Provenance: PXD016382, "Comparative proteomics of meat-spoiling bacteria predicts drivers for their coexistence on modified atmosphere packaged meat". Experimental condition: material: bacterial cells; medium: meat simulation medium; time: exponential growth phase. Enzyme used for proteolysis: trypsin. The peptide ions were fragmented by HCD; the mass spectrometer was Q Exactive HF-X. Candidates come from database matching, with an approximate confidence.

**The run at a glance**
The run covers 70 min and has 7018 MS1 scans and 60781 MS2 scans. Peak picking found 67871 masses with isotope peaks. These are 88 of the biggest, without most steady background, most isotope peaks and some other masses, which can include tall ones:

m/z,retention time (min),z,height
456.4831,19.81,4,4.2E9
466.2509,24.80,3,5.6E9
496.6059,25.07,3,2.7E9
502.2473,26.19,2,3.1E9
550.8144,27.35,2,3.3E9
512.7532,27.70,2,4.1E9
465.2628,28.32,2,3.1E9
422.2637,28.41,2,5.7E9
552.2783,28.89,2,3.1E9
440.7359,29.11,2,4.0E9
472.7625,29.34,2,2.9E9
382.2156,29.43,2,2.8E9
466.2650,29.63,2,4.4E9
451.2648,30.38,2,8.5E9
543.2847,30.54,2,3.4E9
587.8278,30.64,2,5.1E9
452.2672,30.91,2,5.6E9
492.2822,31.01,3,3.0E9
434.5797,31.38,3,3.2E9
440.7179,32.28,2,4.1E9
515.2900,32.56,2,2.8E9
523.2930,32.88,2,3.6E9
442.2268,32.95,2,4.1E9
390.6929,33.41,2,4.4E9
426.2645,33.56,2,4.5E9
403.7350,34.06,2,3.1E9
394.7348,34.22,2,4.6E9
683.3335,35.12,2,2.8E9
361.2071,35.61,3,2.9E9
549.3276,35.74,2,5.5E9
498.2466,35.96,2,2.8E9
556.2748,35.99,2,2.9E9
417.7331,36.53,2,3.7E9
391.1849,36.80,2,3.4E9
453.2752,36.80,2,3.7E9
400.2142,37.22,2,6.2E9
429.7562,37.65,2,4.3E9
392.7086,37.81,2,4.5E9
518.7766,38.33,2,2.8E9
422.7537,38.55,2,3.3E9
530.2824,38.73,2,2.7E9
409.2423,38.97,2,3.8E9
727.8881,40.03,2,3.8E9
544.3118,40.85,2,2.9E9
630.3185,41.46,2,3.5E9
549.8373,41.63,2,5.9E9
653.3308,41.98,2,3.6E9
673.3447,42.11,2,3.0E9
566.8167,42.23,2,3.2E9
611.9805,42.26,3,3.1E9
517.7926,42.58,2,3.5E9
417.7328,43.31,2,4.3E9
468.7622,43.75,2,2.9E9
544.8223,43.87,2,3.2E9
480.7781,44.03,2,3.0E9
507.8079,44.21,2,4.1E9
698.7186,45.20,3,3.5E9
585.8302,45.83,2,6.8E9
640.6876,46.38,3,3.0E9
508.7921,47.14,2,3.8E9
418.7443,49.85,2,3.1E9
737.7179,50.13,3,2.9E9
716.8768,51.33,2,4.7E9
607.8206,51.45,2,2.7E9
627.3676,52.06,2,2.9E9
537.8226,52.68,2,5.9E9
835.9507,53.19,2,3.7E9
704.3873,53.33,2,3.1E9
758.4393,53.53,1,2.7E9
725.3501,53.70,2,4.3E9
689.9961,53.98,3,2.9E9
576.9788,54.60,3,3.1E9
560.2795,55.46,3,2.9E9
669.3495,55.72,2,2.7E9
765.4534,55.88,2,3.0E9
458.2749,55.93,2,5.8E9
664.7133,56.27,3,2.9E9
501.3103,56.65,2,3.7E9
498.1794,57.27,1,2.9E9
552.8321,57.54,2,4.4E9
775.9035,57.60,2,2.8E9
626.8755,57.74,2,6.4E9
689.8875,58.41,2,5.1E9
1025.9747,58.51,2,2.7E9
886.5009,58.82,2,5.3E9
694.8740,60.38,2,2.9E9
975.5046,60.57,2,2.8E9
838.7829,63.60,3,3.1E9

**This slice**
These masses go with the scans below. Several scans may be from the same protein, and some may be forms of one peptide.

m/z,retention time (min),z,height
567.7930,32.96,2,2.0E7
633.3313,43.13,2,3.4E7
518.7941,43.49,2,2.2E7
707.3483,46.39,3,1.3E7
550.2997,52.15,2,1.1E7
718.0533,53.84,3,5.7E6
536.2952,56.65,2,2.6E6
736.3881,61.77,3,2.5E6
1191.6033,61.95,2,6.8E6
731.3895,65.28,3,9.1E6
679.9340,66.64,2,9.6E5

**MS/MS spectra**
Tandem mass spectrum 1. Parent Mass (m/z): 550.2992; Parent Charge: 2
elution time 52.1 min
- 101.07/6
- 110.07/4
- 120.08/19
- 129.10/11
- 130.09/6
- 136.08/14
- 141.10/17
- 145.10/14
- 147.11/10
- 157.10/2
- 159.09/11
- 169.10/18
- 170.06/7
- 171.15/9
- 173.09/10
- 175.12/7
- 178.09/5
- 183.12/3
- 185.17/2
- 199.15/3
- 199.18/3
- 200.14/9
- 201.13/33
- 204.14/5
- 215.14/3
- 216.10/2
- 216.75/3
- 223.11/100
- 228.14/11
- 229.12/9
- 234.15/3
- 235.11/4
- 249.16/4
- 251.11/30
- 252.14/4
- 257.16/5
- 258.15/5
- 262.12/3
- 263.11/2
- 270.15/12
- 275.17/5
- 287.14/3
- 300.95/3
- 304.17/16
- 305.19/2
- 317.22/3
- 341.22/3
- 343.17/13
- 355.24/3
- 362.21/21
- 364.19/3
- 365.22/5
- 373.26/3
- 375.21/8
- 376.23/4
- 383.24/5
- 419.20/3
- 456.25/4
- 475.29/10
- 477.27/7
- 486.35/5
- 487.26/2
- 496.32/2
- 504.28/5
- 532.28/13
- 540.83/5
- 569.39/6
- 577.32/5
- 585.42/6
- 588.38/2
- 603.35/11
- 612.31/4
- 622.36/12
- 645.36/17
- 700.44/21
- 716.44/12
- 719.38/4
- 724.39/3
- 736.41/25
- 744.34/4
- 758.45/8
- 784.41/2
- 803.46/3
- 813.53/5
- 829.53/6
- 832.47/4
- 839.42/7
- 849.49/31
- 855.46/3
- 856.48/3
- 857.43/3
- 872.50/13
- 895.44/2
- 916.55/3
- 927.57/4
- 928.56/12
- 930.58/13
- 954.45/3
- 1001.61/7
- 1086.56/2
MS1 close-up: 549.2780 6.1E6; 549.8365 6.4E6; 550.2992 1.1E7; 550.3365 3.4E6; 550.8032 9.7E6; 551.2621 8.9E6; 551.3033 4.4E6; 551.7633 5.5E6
What it could be:
1. SYLNFLSQK, 99%
Protein: Metaphase chromosome protein 1 (KII88_01585, A0AB35FXE0)
Fragment matches:
101.07: Q immonium
120.08: F immonium
129.10: y1-H2O
130.09: y1-NH3
136.08: Y immonium
147.11: y1
223.11: a2
251.11: b2
257.16: y2-H2O
258.15: y2-NH3
275.17: y2
362.21: y3
364.19: b3
375.21: int LNF
475.29: y4
622.36: y5
719.38: y6-NH3
736.41: y6
832.47: y7-NH3
849.49: y7
Looks chimeric with: DINLIIDER (2+), giving y1 175.12, b2 229.12, y2 304.17, b3 343.17, y3 419.20, b4 456.25, y4 532.28, y5 645.36, y6 758.45, y7 872.50

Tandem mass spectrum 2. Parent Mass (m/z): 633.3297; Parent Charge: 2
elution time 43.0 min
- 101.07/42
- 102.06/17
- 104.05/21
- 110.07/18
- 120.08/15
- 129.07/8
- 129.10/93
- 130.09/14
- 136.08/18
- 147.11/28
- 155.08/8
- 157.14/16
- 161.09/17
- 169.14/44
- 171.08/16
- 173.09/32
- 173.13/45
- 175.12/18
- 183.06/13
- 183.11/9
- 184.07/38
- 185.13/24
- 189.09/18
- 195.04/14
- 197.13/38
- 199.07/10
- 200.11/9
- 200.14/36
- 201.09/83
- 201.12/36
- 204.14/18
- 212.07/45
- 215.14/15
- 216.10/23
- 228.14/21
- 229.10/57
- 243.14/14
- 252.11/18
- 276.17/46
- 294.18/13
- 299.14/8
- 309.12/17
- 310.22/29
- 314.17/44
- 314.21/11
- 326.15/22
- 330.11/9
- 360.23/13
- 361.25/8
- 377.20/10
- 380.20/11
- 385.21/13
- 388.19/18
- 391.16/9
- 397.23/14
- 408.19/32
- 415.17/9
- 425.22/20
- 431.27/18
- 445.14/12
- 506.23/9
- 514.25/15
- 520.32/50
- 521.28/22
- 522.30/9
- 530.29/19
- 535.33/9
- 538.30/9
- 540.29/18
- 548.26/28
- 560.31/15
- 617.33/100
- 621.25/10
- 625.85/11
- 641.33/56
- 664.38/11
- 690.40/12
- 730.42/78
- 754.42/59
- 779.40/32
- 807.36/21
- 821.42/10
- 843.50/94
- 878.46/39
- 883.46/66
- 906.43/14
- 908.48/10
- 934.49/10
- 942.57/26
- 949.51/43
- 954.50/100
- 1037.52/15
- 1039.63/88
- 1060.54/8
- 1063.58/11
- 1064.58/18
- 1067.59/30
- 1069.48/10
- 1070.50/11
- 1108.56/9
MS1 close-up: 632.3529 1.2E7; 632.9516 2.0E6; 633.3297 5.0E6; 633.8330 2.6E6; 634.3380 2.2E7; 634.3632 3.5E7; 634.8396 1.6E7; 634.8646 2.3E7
What it could be:
1. TSQAVDELQFK, 90%
Protein: Metaphase chromosome protein 1 (KII88_01585, A0AB35FXE0)
Fragment matches:
101.07: Q immonium
102.06: E immonium
120.08: F immonium
129.10: y1-H2O
130.09: y1-NH3
147.11: y1
161.09: a2
171.08: b2-H2O
189.09: b2
294.18: y2
299.14: b3-H2O
388.19: b4
530.29: y9-H2O^2+
535.33: y4
664.38: y5
779.40: y6
878.46: y7
949.51: y8
1060.54: y9-NH3

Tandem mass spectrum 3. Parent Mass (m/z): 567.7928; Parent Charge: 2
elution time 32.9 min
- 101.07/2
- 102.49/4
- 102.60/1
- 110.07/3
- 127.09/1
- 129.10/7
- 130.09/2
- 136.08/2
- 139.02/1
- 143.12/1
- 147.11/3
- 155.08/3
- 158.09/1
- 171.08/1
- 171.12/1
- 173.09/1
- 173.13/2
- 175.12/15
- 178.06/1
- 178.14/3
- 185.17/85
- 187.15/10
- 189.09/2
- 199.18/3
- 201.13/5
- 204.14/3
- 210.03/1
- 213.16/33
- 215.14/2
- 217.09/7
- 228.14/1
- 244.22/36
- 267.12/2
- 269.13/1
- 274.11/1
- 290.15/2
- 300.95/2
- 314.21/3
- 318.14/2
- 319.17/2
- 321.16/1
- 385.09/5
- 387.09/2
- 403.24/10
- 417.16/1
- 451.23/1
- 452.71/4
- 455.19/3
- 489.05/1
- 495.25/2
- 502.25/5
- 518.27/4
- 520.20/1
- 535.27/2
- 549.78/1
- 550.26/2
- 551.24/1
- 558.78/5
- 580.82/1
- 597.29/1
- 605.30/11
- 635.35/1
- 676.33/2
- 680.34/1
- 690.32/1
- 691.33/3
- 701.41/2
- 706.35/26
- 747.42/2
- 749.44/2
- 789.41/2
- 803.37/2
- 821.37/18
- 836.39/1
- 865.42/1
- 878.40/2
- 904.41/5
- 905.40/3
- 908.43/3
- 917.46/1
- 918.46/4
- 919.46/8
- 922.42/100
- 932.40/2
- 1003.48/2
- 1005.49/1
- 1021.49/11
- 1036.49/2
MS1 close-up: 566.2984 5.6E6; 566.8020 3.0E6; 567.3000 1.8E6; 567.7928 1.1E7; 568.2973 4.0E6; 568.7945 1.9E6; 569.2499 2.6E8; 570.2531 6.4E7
What it could be:
1. IVTDTSDIDR, 99%
Protein: Metaphase chromosome protein 1 (KII88_01585, A0AB35FXE0)
Fragment matches:
158.09: y1-NH3
171.08: int TS-H2O
173.13: int VT-CO
175.12: y1
185.17: a2
189.09: int TS
201.13: int VT
213.16: b2
217.09: int TD
290.15: y2
314.21: b3
403.24: y3
452.71: y8-H2O^2+
502.25: y9-H2O^2+
518.27: y4
558.78: prec-H2O^2+
605.30: y5
706.35: y6
803.37: y7-H2O
821.37: y7
904.41: y8-H2O
905.40: y8-NH3
922.42: y8
1003.48: y9-H2O
1021.49: y9

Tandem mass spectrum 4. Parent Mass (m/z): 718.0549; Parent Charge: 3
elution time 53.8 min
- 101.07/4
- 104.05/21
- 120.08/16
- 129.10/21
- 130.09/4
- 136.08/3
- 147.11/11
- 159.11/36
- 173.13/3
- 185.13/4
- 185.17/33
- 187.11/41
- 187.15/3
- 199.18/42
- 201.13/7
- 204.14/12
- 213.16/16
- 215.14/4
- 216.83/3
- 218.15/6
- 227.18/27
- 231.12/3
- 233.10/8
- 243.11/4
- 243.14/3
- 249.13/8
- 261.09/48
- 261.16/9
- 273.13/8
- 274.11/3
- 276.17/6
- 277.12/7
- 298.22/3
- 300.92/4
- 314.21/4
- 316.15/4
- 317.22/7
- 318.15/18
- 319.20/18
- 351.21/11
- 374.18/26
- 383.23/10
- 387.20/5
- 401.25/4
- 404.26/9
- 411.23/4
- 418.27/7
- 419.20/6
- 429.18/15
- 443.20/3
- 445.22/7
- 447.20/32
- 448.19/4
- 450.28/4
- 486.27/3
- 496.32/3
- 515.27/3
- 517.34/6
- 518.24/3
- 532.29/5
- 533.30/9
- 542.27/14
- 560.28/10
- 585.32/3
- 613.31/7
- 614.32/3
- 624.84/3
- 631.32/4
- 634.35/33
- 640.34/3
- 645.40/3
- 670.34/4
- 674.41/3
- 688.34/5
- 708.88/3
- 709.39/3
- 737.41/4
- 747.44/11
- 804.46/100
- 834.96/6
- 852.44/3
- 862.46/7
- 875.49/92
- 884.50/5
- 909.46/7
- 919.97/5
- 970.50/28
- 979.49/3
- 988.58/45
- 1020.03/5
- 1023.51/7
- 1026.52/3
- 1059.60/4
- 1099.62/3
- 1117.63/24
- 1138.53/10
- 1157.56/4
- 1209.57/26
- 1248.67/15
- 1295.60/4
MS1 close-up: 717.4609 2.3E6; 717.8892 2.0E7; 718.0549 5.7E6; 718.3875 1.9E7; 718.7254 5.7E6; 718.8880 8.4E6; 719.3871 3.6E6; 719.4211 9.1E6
What it could be:
1. IVTDTSDIDRYIDVTALNK, 90%
Protein: Metaphase chromosome protein 1 (KII88_01585, A0AB35FXE0)
Fragment matches:
129.10: y1-H2O
130.09: y1-NH3
136.08: Y immonium
147.11: y1
185.17: a2
213.16: b2
261.16: y2
314.21: b3
411.23: b4-H2O
645.40: y6
862.46: y15^2+
919.97: y16^2+
970.50: y17^2+
1020.03: y18^2+
Looks chimeric with: LLADNGDTWVFKG (2+), giving y2 204.14, b2 227.18, b3 298.22, y3 351.21, y4 450.28, y6 737.41, y8 909.46, y9 1023.51, y10 1138.53, y11 1209.57

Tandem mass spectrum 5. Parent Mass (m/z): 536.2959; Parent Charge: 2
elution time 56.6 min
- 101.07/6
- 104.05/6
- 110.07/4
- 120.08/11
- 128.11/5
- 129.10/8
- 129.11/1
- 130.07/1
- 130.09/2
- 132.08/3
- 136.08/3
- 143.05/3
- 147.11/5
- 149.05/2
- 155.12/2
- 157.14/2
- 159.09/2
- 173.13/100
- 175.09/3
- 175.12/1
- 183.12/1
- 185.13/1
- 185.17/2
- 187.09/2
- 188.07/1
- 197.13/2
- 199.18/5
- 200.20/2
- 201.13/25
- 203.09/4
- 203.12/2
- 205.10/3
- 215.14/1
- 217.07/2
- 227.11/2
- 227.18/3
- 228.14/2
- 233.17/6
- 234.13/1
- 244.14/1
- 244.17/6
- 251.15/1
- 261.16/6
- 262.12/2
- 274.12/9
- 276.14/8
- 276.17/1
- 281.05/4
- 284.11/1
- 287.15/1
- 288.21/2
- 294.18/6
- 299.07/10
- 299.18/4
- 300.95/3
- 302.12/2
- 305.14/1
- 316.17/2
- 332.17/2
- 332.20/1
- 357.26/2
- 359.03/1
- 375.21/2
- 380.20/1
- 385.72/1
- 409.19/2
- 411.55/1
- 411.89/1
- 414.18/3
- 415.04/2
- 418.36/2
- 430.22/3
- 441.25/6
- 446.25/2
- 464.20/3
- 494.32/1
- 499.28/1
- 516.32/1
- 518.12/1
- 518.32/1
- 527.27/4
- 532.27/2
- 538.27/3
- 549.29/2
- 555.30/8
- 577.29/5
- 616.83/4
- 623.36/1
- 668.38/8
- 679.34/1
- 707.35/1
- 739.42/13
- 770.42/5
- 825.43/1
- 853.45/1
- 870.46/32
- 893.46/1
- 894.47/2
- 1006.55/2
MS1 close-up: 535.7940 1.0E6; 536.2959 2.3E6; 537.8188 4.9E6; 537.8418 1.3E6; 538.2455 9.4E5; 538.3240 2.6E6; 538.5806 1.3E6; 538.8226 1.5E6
What it could be:
1. TVMAINFFK as its M+1 isotope, 99%
Protein: Metaphase chromosome protein 1 (KII88_01585, A0AB35FXE0)
Fragment matches:
104.05: M immonium
120.08: F immonium
129.10: y1-H2O
130.09: y1-NH3
147.11: y1
157.14: int AI-CO
173.13: a2
175.09: int MA-CO
183.12: b2-H2O
185.13: int AI
201.13: b2
203.09: int MA
228.14: int IN
234.13: int NF-CO
262.12: int NF
294.18: y2
299.18: int AIN
316.17: int MAI
332.17: b3
375.21: int INF
409.19: int NFF
430.22: int MAIN
441.25: y3
446.25: int AINF
538.27: y4-NH3
555.30: y4
668.38: y5
739.42: y6
870.46: y7

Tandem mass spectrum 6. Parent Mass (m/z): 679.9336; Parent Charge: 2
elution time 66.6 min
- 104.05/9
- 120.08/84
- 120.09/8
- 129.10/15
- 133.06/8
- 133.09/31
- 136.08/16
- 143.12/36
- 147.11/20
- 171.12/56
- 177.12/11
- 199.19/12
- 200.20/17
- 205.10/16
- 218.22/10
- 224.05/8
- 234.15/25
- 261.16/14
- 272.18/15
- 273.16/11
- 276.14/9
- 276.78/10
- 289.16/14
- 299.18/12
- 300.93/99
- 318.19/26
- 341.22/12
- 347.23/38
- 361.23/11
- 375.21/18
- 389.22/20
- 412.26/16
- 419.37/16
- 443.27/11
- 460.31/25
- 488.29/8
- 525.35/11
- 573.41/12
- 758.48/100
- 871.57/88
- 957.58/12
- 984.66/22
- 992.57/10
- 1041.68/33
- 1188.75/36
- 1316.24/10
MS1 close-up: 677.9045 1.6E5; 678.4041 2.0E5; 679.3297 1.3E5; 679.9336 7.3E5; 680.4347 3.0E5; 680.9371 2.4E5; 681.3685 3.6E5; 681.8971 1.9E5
What it could be:
1. VAFGLLGQLILSK, 99%
Protein: Glycerol dehydrogenase (KII88_09300, A0AB35G1Z4)
Fragment matches:
120.08: F immonium
129.10: y1-H2O
143.12: a2
147.11: y1
171.12: b2
205.10: int FG
234.15: y2
276.14: int AFG
299.18: int LGQ
318.19: b3
341.22: int GLLG
347.23: y3
375.21: b4
389.22: int AFGL
412.26: int LLGQ
488.29: b5
573.41: y5
758.48: y7
871.57: y8
984.66: y9
1041.68: y10
1188.75: y11

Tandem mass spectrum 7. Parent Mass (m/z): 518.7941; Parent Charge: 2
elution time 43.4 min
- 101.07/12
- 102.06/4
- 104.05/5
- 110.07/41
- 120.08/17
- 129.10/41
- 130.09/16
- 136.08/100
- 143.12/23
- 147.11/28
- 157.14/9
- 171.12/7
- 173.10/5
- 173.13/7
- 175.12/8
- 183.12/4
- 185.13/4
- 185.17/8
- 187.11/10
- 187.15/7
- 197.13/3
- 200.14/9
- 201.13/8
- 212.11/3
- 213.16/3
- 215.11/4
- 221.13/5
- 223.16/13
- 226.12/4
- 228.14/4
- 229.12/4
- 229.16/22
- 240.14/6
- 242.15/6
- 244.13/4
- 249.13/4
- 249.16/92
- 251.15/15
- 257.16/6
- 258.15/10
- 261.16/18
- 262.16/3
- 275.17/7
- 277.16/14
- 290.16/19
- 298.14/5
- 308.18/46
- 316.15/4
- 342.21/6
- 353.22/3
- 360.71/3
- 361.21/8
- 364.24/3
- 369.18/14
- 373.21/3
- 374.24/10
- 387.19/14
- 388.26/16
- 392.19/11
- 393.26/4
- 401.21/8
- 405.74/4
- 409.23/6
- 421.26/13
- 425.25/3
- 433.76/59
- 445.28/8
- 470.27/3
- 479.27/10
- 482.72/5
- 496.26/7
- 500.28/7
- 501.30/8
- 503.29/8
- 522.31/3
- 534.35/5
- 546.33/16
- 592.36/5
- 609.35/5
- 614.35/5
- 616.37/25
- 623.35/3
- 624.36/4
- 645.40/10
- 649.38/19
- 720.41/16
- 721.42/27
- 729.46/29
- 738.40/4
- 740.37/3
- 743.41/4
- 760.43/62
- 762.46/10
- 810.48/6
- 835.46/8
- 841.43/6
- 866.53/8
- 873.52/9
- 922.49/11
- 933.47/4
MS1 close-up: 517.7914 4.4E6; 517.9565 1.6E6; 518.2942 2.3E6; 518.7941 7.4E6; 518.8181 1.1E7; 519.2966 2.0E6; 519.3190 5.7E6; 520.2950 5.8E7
Compared with scan 4, the neutral mass is about 1115.57 Da lighter. Shared peaks include scan 4's y1, y2 and y6.
What it could be:
1. YIDVTALNK, 99%
Protein: Metaphase chromosome protein 1 (KII88_01585, A0AB35FXE0)
Fragment matches:
129.10: y1-H2O
130.09: y1-NH3
136.08: Y immonium
147.11: y1
244.13: y2-NH3
249.16: a2
261.16: y2
277.16: b2
298.14: int DVT-H2O
316.15: int DVT
374.24: y3
387.19: int DVTA
392.19: b3
445.28: y4
546.33: y5
645.40: y6
743.41: y7-NH3
760.43: y7
873.52: y8

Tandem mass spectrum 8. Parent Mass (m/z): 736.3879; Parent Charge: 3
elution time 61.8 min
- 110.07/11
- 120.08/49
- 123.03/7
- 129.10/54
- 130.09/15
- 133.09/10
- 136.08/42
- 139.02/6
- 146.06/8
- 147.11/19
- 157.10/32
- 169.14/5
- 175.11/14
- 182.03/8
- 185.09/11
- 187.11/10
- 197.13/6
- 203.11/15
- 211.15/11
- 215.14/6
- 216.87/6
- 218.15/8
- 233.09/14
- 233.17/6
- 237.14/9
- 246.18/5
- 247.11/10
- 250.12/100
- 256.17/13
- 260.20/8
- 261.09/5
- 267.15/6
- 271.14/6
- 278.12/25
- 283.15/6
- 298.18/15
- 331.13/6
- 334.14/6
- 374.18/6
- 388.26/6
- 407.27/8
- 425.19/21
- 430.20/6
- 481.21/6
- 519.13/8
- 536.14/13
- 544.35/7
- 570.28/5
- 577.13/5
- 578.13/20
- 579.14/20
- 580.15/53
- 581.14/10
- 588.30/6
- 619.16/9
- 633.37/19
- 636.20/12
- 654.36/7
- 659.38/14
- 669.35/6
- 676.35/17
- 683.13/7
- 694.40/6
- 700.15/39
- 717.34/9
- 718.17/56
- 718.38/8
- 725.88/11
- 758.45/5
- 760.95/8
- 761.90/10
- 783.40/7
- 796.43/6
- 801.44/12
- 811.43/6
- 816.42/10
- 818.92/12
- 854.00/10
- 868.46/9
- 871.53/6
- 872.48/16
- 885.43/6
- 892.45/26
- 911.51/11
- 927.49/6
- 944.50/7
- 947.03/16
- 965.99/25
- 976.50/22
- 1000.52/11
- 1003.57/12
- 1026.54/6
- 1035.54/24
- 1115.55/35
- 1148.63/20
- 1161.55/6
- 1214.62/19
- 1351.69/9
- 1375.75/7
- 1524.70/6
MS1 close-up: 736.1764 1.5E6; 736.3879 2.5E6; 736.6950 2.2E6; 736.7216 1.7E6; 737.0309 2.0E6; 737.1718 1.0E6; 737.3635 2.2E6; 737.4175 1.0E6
What it could be:
1. GVVSENVM[Oxidation]NLLYAFHEGIAK, 99%
Protein: Metaphase chromosome protein 1 (KII88_01585, A0AB35FXE0)
Fragment matches:
110.07: H immonium
120.08: F immonium
129.10: a2
130.09: y1-NH3
136.08: Y immonium
147.11: y1
157.10: b2
218.15: y2
256.17: b3
331.13: int SEN
388.26: y4
430.20: int VSEN
654.36: y6
761.90: y13^2+
801.44: y7
811.43: y14^2+
868.46: y15^2+
872.48: y8
944.50: y17-CH4SO^2+
976.50: y17^2+
1035.54: y9
1148.63: y10
1375.75: y12

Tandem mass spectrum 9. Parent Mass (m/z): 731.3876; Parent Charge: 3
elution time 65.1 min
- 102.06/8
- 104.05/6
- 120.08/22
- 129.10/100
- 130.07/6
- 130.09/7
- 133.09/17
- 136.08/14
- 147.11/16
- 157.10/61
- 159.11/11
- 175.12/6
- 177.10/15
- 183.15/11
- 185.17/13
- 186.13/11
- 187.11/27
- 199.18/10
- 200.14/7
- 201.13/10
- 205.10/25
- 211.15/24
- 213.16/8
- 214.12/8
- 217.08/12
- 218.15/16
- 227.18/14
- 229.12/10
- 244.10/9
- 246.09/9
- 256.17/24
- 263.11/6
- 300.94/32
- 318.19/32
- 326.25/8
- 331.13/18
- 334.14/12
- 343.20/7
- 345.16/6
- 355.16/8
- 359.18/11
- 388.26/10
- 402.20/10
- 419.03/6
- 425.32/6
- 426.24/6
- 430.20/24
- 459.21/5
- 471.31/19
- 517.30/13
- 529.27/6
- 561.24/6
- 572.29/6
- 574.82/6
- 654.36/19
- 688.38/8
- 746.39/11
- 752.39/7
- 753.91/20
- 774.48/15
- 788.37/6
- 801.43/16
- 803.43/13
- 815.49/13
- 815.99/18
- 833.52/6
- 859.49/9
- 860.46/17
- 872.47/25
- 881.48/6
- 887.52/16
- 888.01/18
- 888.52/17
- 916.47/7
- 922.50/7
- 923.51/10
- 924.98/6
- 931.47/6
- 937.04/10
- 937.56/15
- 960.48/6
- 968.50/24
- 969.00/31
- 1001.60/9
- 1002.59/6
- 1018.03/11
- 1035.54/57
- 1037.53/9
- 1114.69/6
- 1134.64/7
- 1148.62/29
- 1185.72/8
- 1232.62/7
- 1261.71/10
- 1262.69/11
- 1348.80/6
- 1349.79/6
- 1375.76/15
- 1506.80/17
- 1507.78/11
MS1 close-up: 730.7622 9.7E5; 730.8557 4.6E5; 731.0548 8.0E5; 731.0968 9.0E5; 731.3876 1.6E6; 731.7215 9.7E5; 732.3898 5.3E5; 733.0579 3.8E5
What it could be:
1. GVVSENVMNLLYAFHEGIAK as its M+1 isotope, 99%
Protein: Metaphase chromosome protein 1 (KII88_01585, A0AB35FXE0)
Fragment matches:
102.06: E immonium
104.05: M immonium
120.08: F immonium
129.10: a2
130.09: y1-NH3
136.08: Y immonium
147.11: y1
157.10: b2
159.11: int VS-CO
186.13: int NV-CO
187.11: int VS
199.18: int LL-CO
200.14: y2-H2O
201.13: y2-NH3
214.12: int NV
217.08: int SE
218.15: y2
227.18: int LL
244.10: int EN
246.09: int MN
256.17: b3
331.13: int SEN
343.20: b4
345.16: int NVM
359.18: int MNL
388.26: y4
430.20: int VSEN
459.21: int NVMN
517.30: y5
574.82: y10^2+
654.36: y6
688.38: y12^2+
753.91: y13^2+
801.43: y7
803.43: y14^2+
860.46: y15^2+
872.47: y8
916.47: y16-NH3^2+
924.98: y16^2+
968.50: y17^2+
969.00: y17^2+ isotope
1018.03: y18^2+
1035.54: y9
1148.62: y10
1261.71: y11
1375.76: y12
1506.80: y13

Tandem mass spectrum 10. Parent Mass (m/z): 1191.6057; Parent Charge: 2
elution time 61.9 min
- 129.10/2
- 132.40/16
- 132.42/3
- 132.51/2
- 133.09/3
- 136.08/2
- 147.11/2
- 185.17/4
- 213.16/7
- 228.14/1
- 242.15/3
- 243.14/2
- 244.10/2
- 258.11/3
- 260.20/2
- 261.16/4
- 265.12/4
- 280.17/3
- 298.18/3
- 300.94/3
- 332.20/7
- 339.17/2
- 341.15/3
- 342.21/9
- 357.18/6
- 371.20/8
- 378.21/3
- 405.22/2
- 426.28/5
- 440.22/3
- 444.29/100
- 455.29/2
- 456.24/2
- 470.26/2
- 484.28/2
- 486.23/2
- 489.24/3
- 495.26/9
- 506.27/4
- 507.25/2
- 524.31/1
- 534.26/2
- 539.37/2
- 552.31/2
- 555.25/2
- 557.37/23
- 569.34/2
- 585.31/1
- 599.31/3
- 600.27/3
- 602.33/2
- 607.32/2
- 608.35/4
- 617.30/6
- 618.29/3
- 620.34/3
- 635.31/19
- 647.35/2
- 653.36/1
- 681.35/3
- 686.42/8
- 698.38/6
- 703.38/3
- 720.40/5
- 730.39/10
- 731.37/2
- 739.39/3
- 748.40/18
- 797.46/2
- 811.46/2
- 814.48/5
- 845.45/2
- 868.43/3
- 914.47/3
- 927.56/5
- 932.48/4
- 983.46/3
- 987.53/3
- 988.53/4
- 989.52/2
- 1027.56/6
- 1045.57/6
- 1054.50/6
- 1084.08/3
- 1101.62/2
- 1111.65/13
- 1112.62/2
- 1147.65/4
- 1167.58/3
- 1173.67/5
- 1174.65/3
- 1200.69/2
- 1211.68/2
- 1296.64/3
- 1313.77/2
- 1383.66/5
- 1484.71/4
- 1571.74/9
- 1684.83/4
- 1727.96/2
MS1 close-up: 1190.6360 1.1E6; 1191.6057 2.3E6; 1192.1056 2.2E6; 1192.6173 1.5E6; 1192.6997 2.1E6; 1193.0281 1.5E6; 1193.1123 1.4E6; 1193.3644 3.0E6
What it could be:
1. VLELNELSTSEIADEMLYANK, 99%
Protein: Metaphase chromosome protein 1 (KII88_01585, A0AB35FXE0)
Fragment matches:
129.10: y1-H2O
136.08: Y immonium
147.11: y1
185.17: a2
213.16: b2
261.16: y2
332.20: y3
339.17: int ELN-H2O
342.21: b3
357.18: int ELN
455.29: b4
470.26: int LELN
486.23: int ELNE
495.26: y4
552.31: b5-NH3
569.34: b5
608.35: y5
681.35: b6-NH3
698.38: b6
739.39: y6
811.46: b7
868.43: y7
983.46: y8
1054.50: y9
1167.58: y10
1296.64: y11
1383.66: y12
1484.71: y13
1571.74: y14
1684.83: y15

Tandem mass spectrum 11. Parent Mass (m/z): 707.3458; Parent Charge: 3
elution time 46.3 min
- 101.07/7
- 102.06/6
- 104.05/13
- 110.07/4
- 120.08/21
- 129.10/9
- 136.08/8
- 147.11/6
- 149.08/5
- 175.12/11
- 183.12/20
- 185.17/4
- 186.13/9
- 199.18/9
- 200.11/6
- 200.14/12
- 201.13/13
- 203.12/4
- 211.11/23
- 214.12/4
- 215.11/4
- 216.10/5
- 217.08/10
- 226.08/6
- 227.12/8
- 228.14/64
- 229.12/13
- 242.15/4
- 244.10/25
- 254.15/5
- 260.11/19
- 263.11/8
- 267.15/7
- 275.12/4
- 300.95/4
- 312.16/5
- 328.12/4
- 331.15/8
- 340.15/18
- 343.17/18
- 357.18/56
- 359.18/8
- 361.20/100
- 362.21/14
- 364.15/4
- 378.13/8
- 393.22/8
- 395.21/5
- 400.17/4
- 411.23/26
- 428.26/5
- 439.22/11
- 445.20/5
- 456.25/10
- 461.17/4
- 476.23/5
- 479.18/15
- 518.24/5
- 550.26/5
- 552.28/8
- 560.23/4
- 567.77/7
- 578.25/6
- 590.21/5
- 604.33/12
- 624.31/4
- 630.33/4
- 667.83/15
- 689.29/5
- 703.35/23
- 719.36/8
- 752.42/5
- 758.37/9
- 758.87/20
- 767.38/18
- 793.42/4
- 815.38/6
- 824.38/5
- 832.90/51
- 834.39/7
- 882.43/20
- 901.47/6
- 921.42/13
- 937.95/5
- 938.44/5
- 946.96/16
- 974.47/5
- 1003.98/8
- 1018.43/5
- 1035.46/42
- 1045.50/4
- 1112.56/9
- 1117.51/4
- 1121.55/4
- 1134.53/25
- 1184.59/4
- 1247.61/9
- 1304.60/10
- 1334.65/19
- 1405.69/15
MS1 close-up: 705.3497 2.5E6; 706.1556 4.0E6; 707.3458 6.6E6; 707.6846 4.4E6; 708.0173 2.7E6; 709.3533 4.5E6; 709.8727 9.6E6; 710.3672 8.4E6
What it could be:
1. LNEVMQASLVNSDDKDWR, 90%
Protein: Metaphase chromosome protein 1 (KII88_01585, A0AB35FXE0)
Fragment matches:
101.07: Q immonium
102.06: E immonium
104.05: M immonium
175.12: y1
183.12: int SL-H2O
186.13: int VN-CO
200.11: int QA
200.14: a2
201.13: int SL
211.11: b2-NH3
214.12: int VN
216.10: int NE-CO
226.08: int NE-H2O
228.14: b2
229.12: int EV
244.10: int NE
260.11: int MQ
331.15: int MQA
340.15: b3-NH3
343.17: int NEV
357.18: b3
359.18: int VMQ
361.20: y2
439.22: b4-NH3
456.25: b4
518.24: y8^2+
567.77: y9^2+
604.33: y4
624.31: y10^2+
667.83: y11^2+
703.35: y12^2+
719.36: y5
758.37: y13-H2O^2+
758.87: y13-NH3^2+
767.38: y13^2+
824.38: y14-NH3^2+
832.90: y14^2+
834.39: y6
882.43: y15^2+
921.42: y7
937.95: y16-H2O^2+
938.44: y16-NH3^2+
946.96: y16^2+
1003.98: y17^2+
1018.43: y8-NH3
1035.46: y8
1117.51: y9-NH3
1134.53: y9
1247.61: y10
1334.65: y11
1405.69: y12

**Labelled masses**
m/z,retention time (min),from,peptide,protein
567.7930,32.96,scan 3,IVTDTSDIDR,Metaphase chromosome protein 1 (A0AB35FXE0)
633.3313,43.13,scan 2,TSQAVDELQFK,Metaphase chromosome protein 1 (A0AB35FXE0)
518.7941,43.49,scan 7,YIDVTALNK,Metaphase chromosome protein 1 (A0AB35FXE0)
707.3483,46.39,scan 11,LNEVMQASLVNSDDKDWR,Metaphase chromosome protein 1 (A0AB35FXE0)
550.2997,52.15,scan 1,SYLNFLSQK,Metaphase chromosome protein 1 (A0AB35FXE0)
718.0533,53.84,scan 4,IVTDTSDIDRYIDVTALNK,Metaphase chromosome protein 1 (A0AB35FXE0)
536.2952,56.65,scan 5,TVMAINFFK as its M+1 isotope,Metaphase chromosome protein 1 (A0AB35FXE0)
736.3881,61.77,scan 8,GVVSENVM[Oxidation]NLLYAFHEGIAK,Metaphase chromosome protein 1 (A0AB35FXE0)
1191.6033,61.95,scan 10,VLELNELSTSEIADEMLYANK,Metaphase chromosome protein 1 (A0AB35FXE0)
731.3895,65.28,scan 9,GVVSENVMNLLYAFHEGIAK as its M+1 isotope,Metaphase chromosome protein 1 (A0AB35FXE0)
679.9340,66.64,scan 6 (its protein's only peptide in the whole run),VAFGLLGQLILSK,Glycerol dehydrogenase (A0AB35G1Z4) (rests on one peptide)

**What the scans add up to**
- Scans 1, 2, 3, 4, 5, 7, 8, 9, 10 and 11: 9 peptides of Metaphase chromosome protein 1 (KII88_01585, A0AB35FXE0). These scans cover residues 88-105, 149-157, 169-179, 215-235, 247-266, 308-316 and 325-343 of its 357 residues.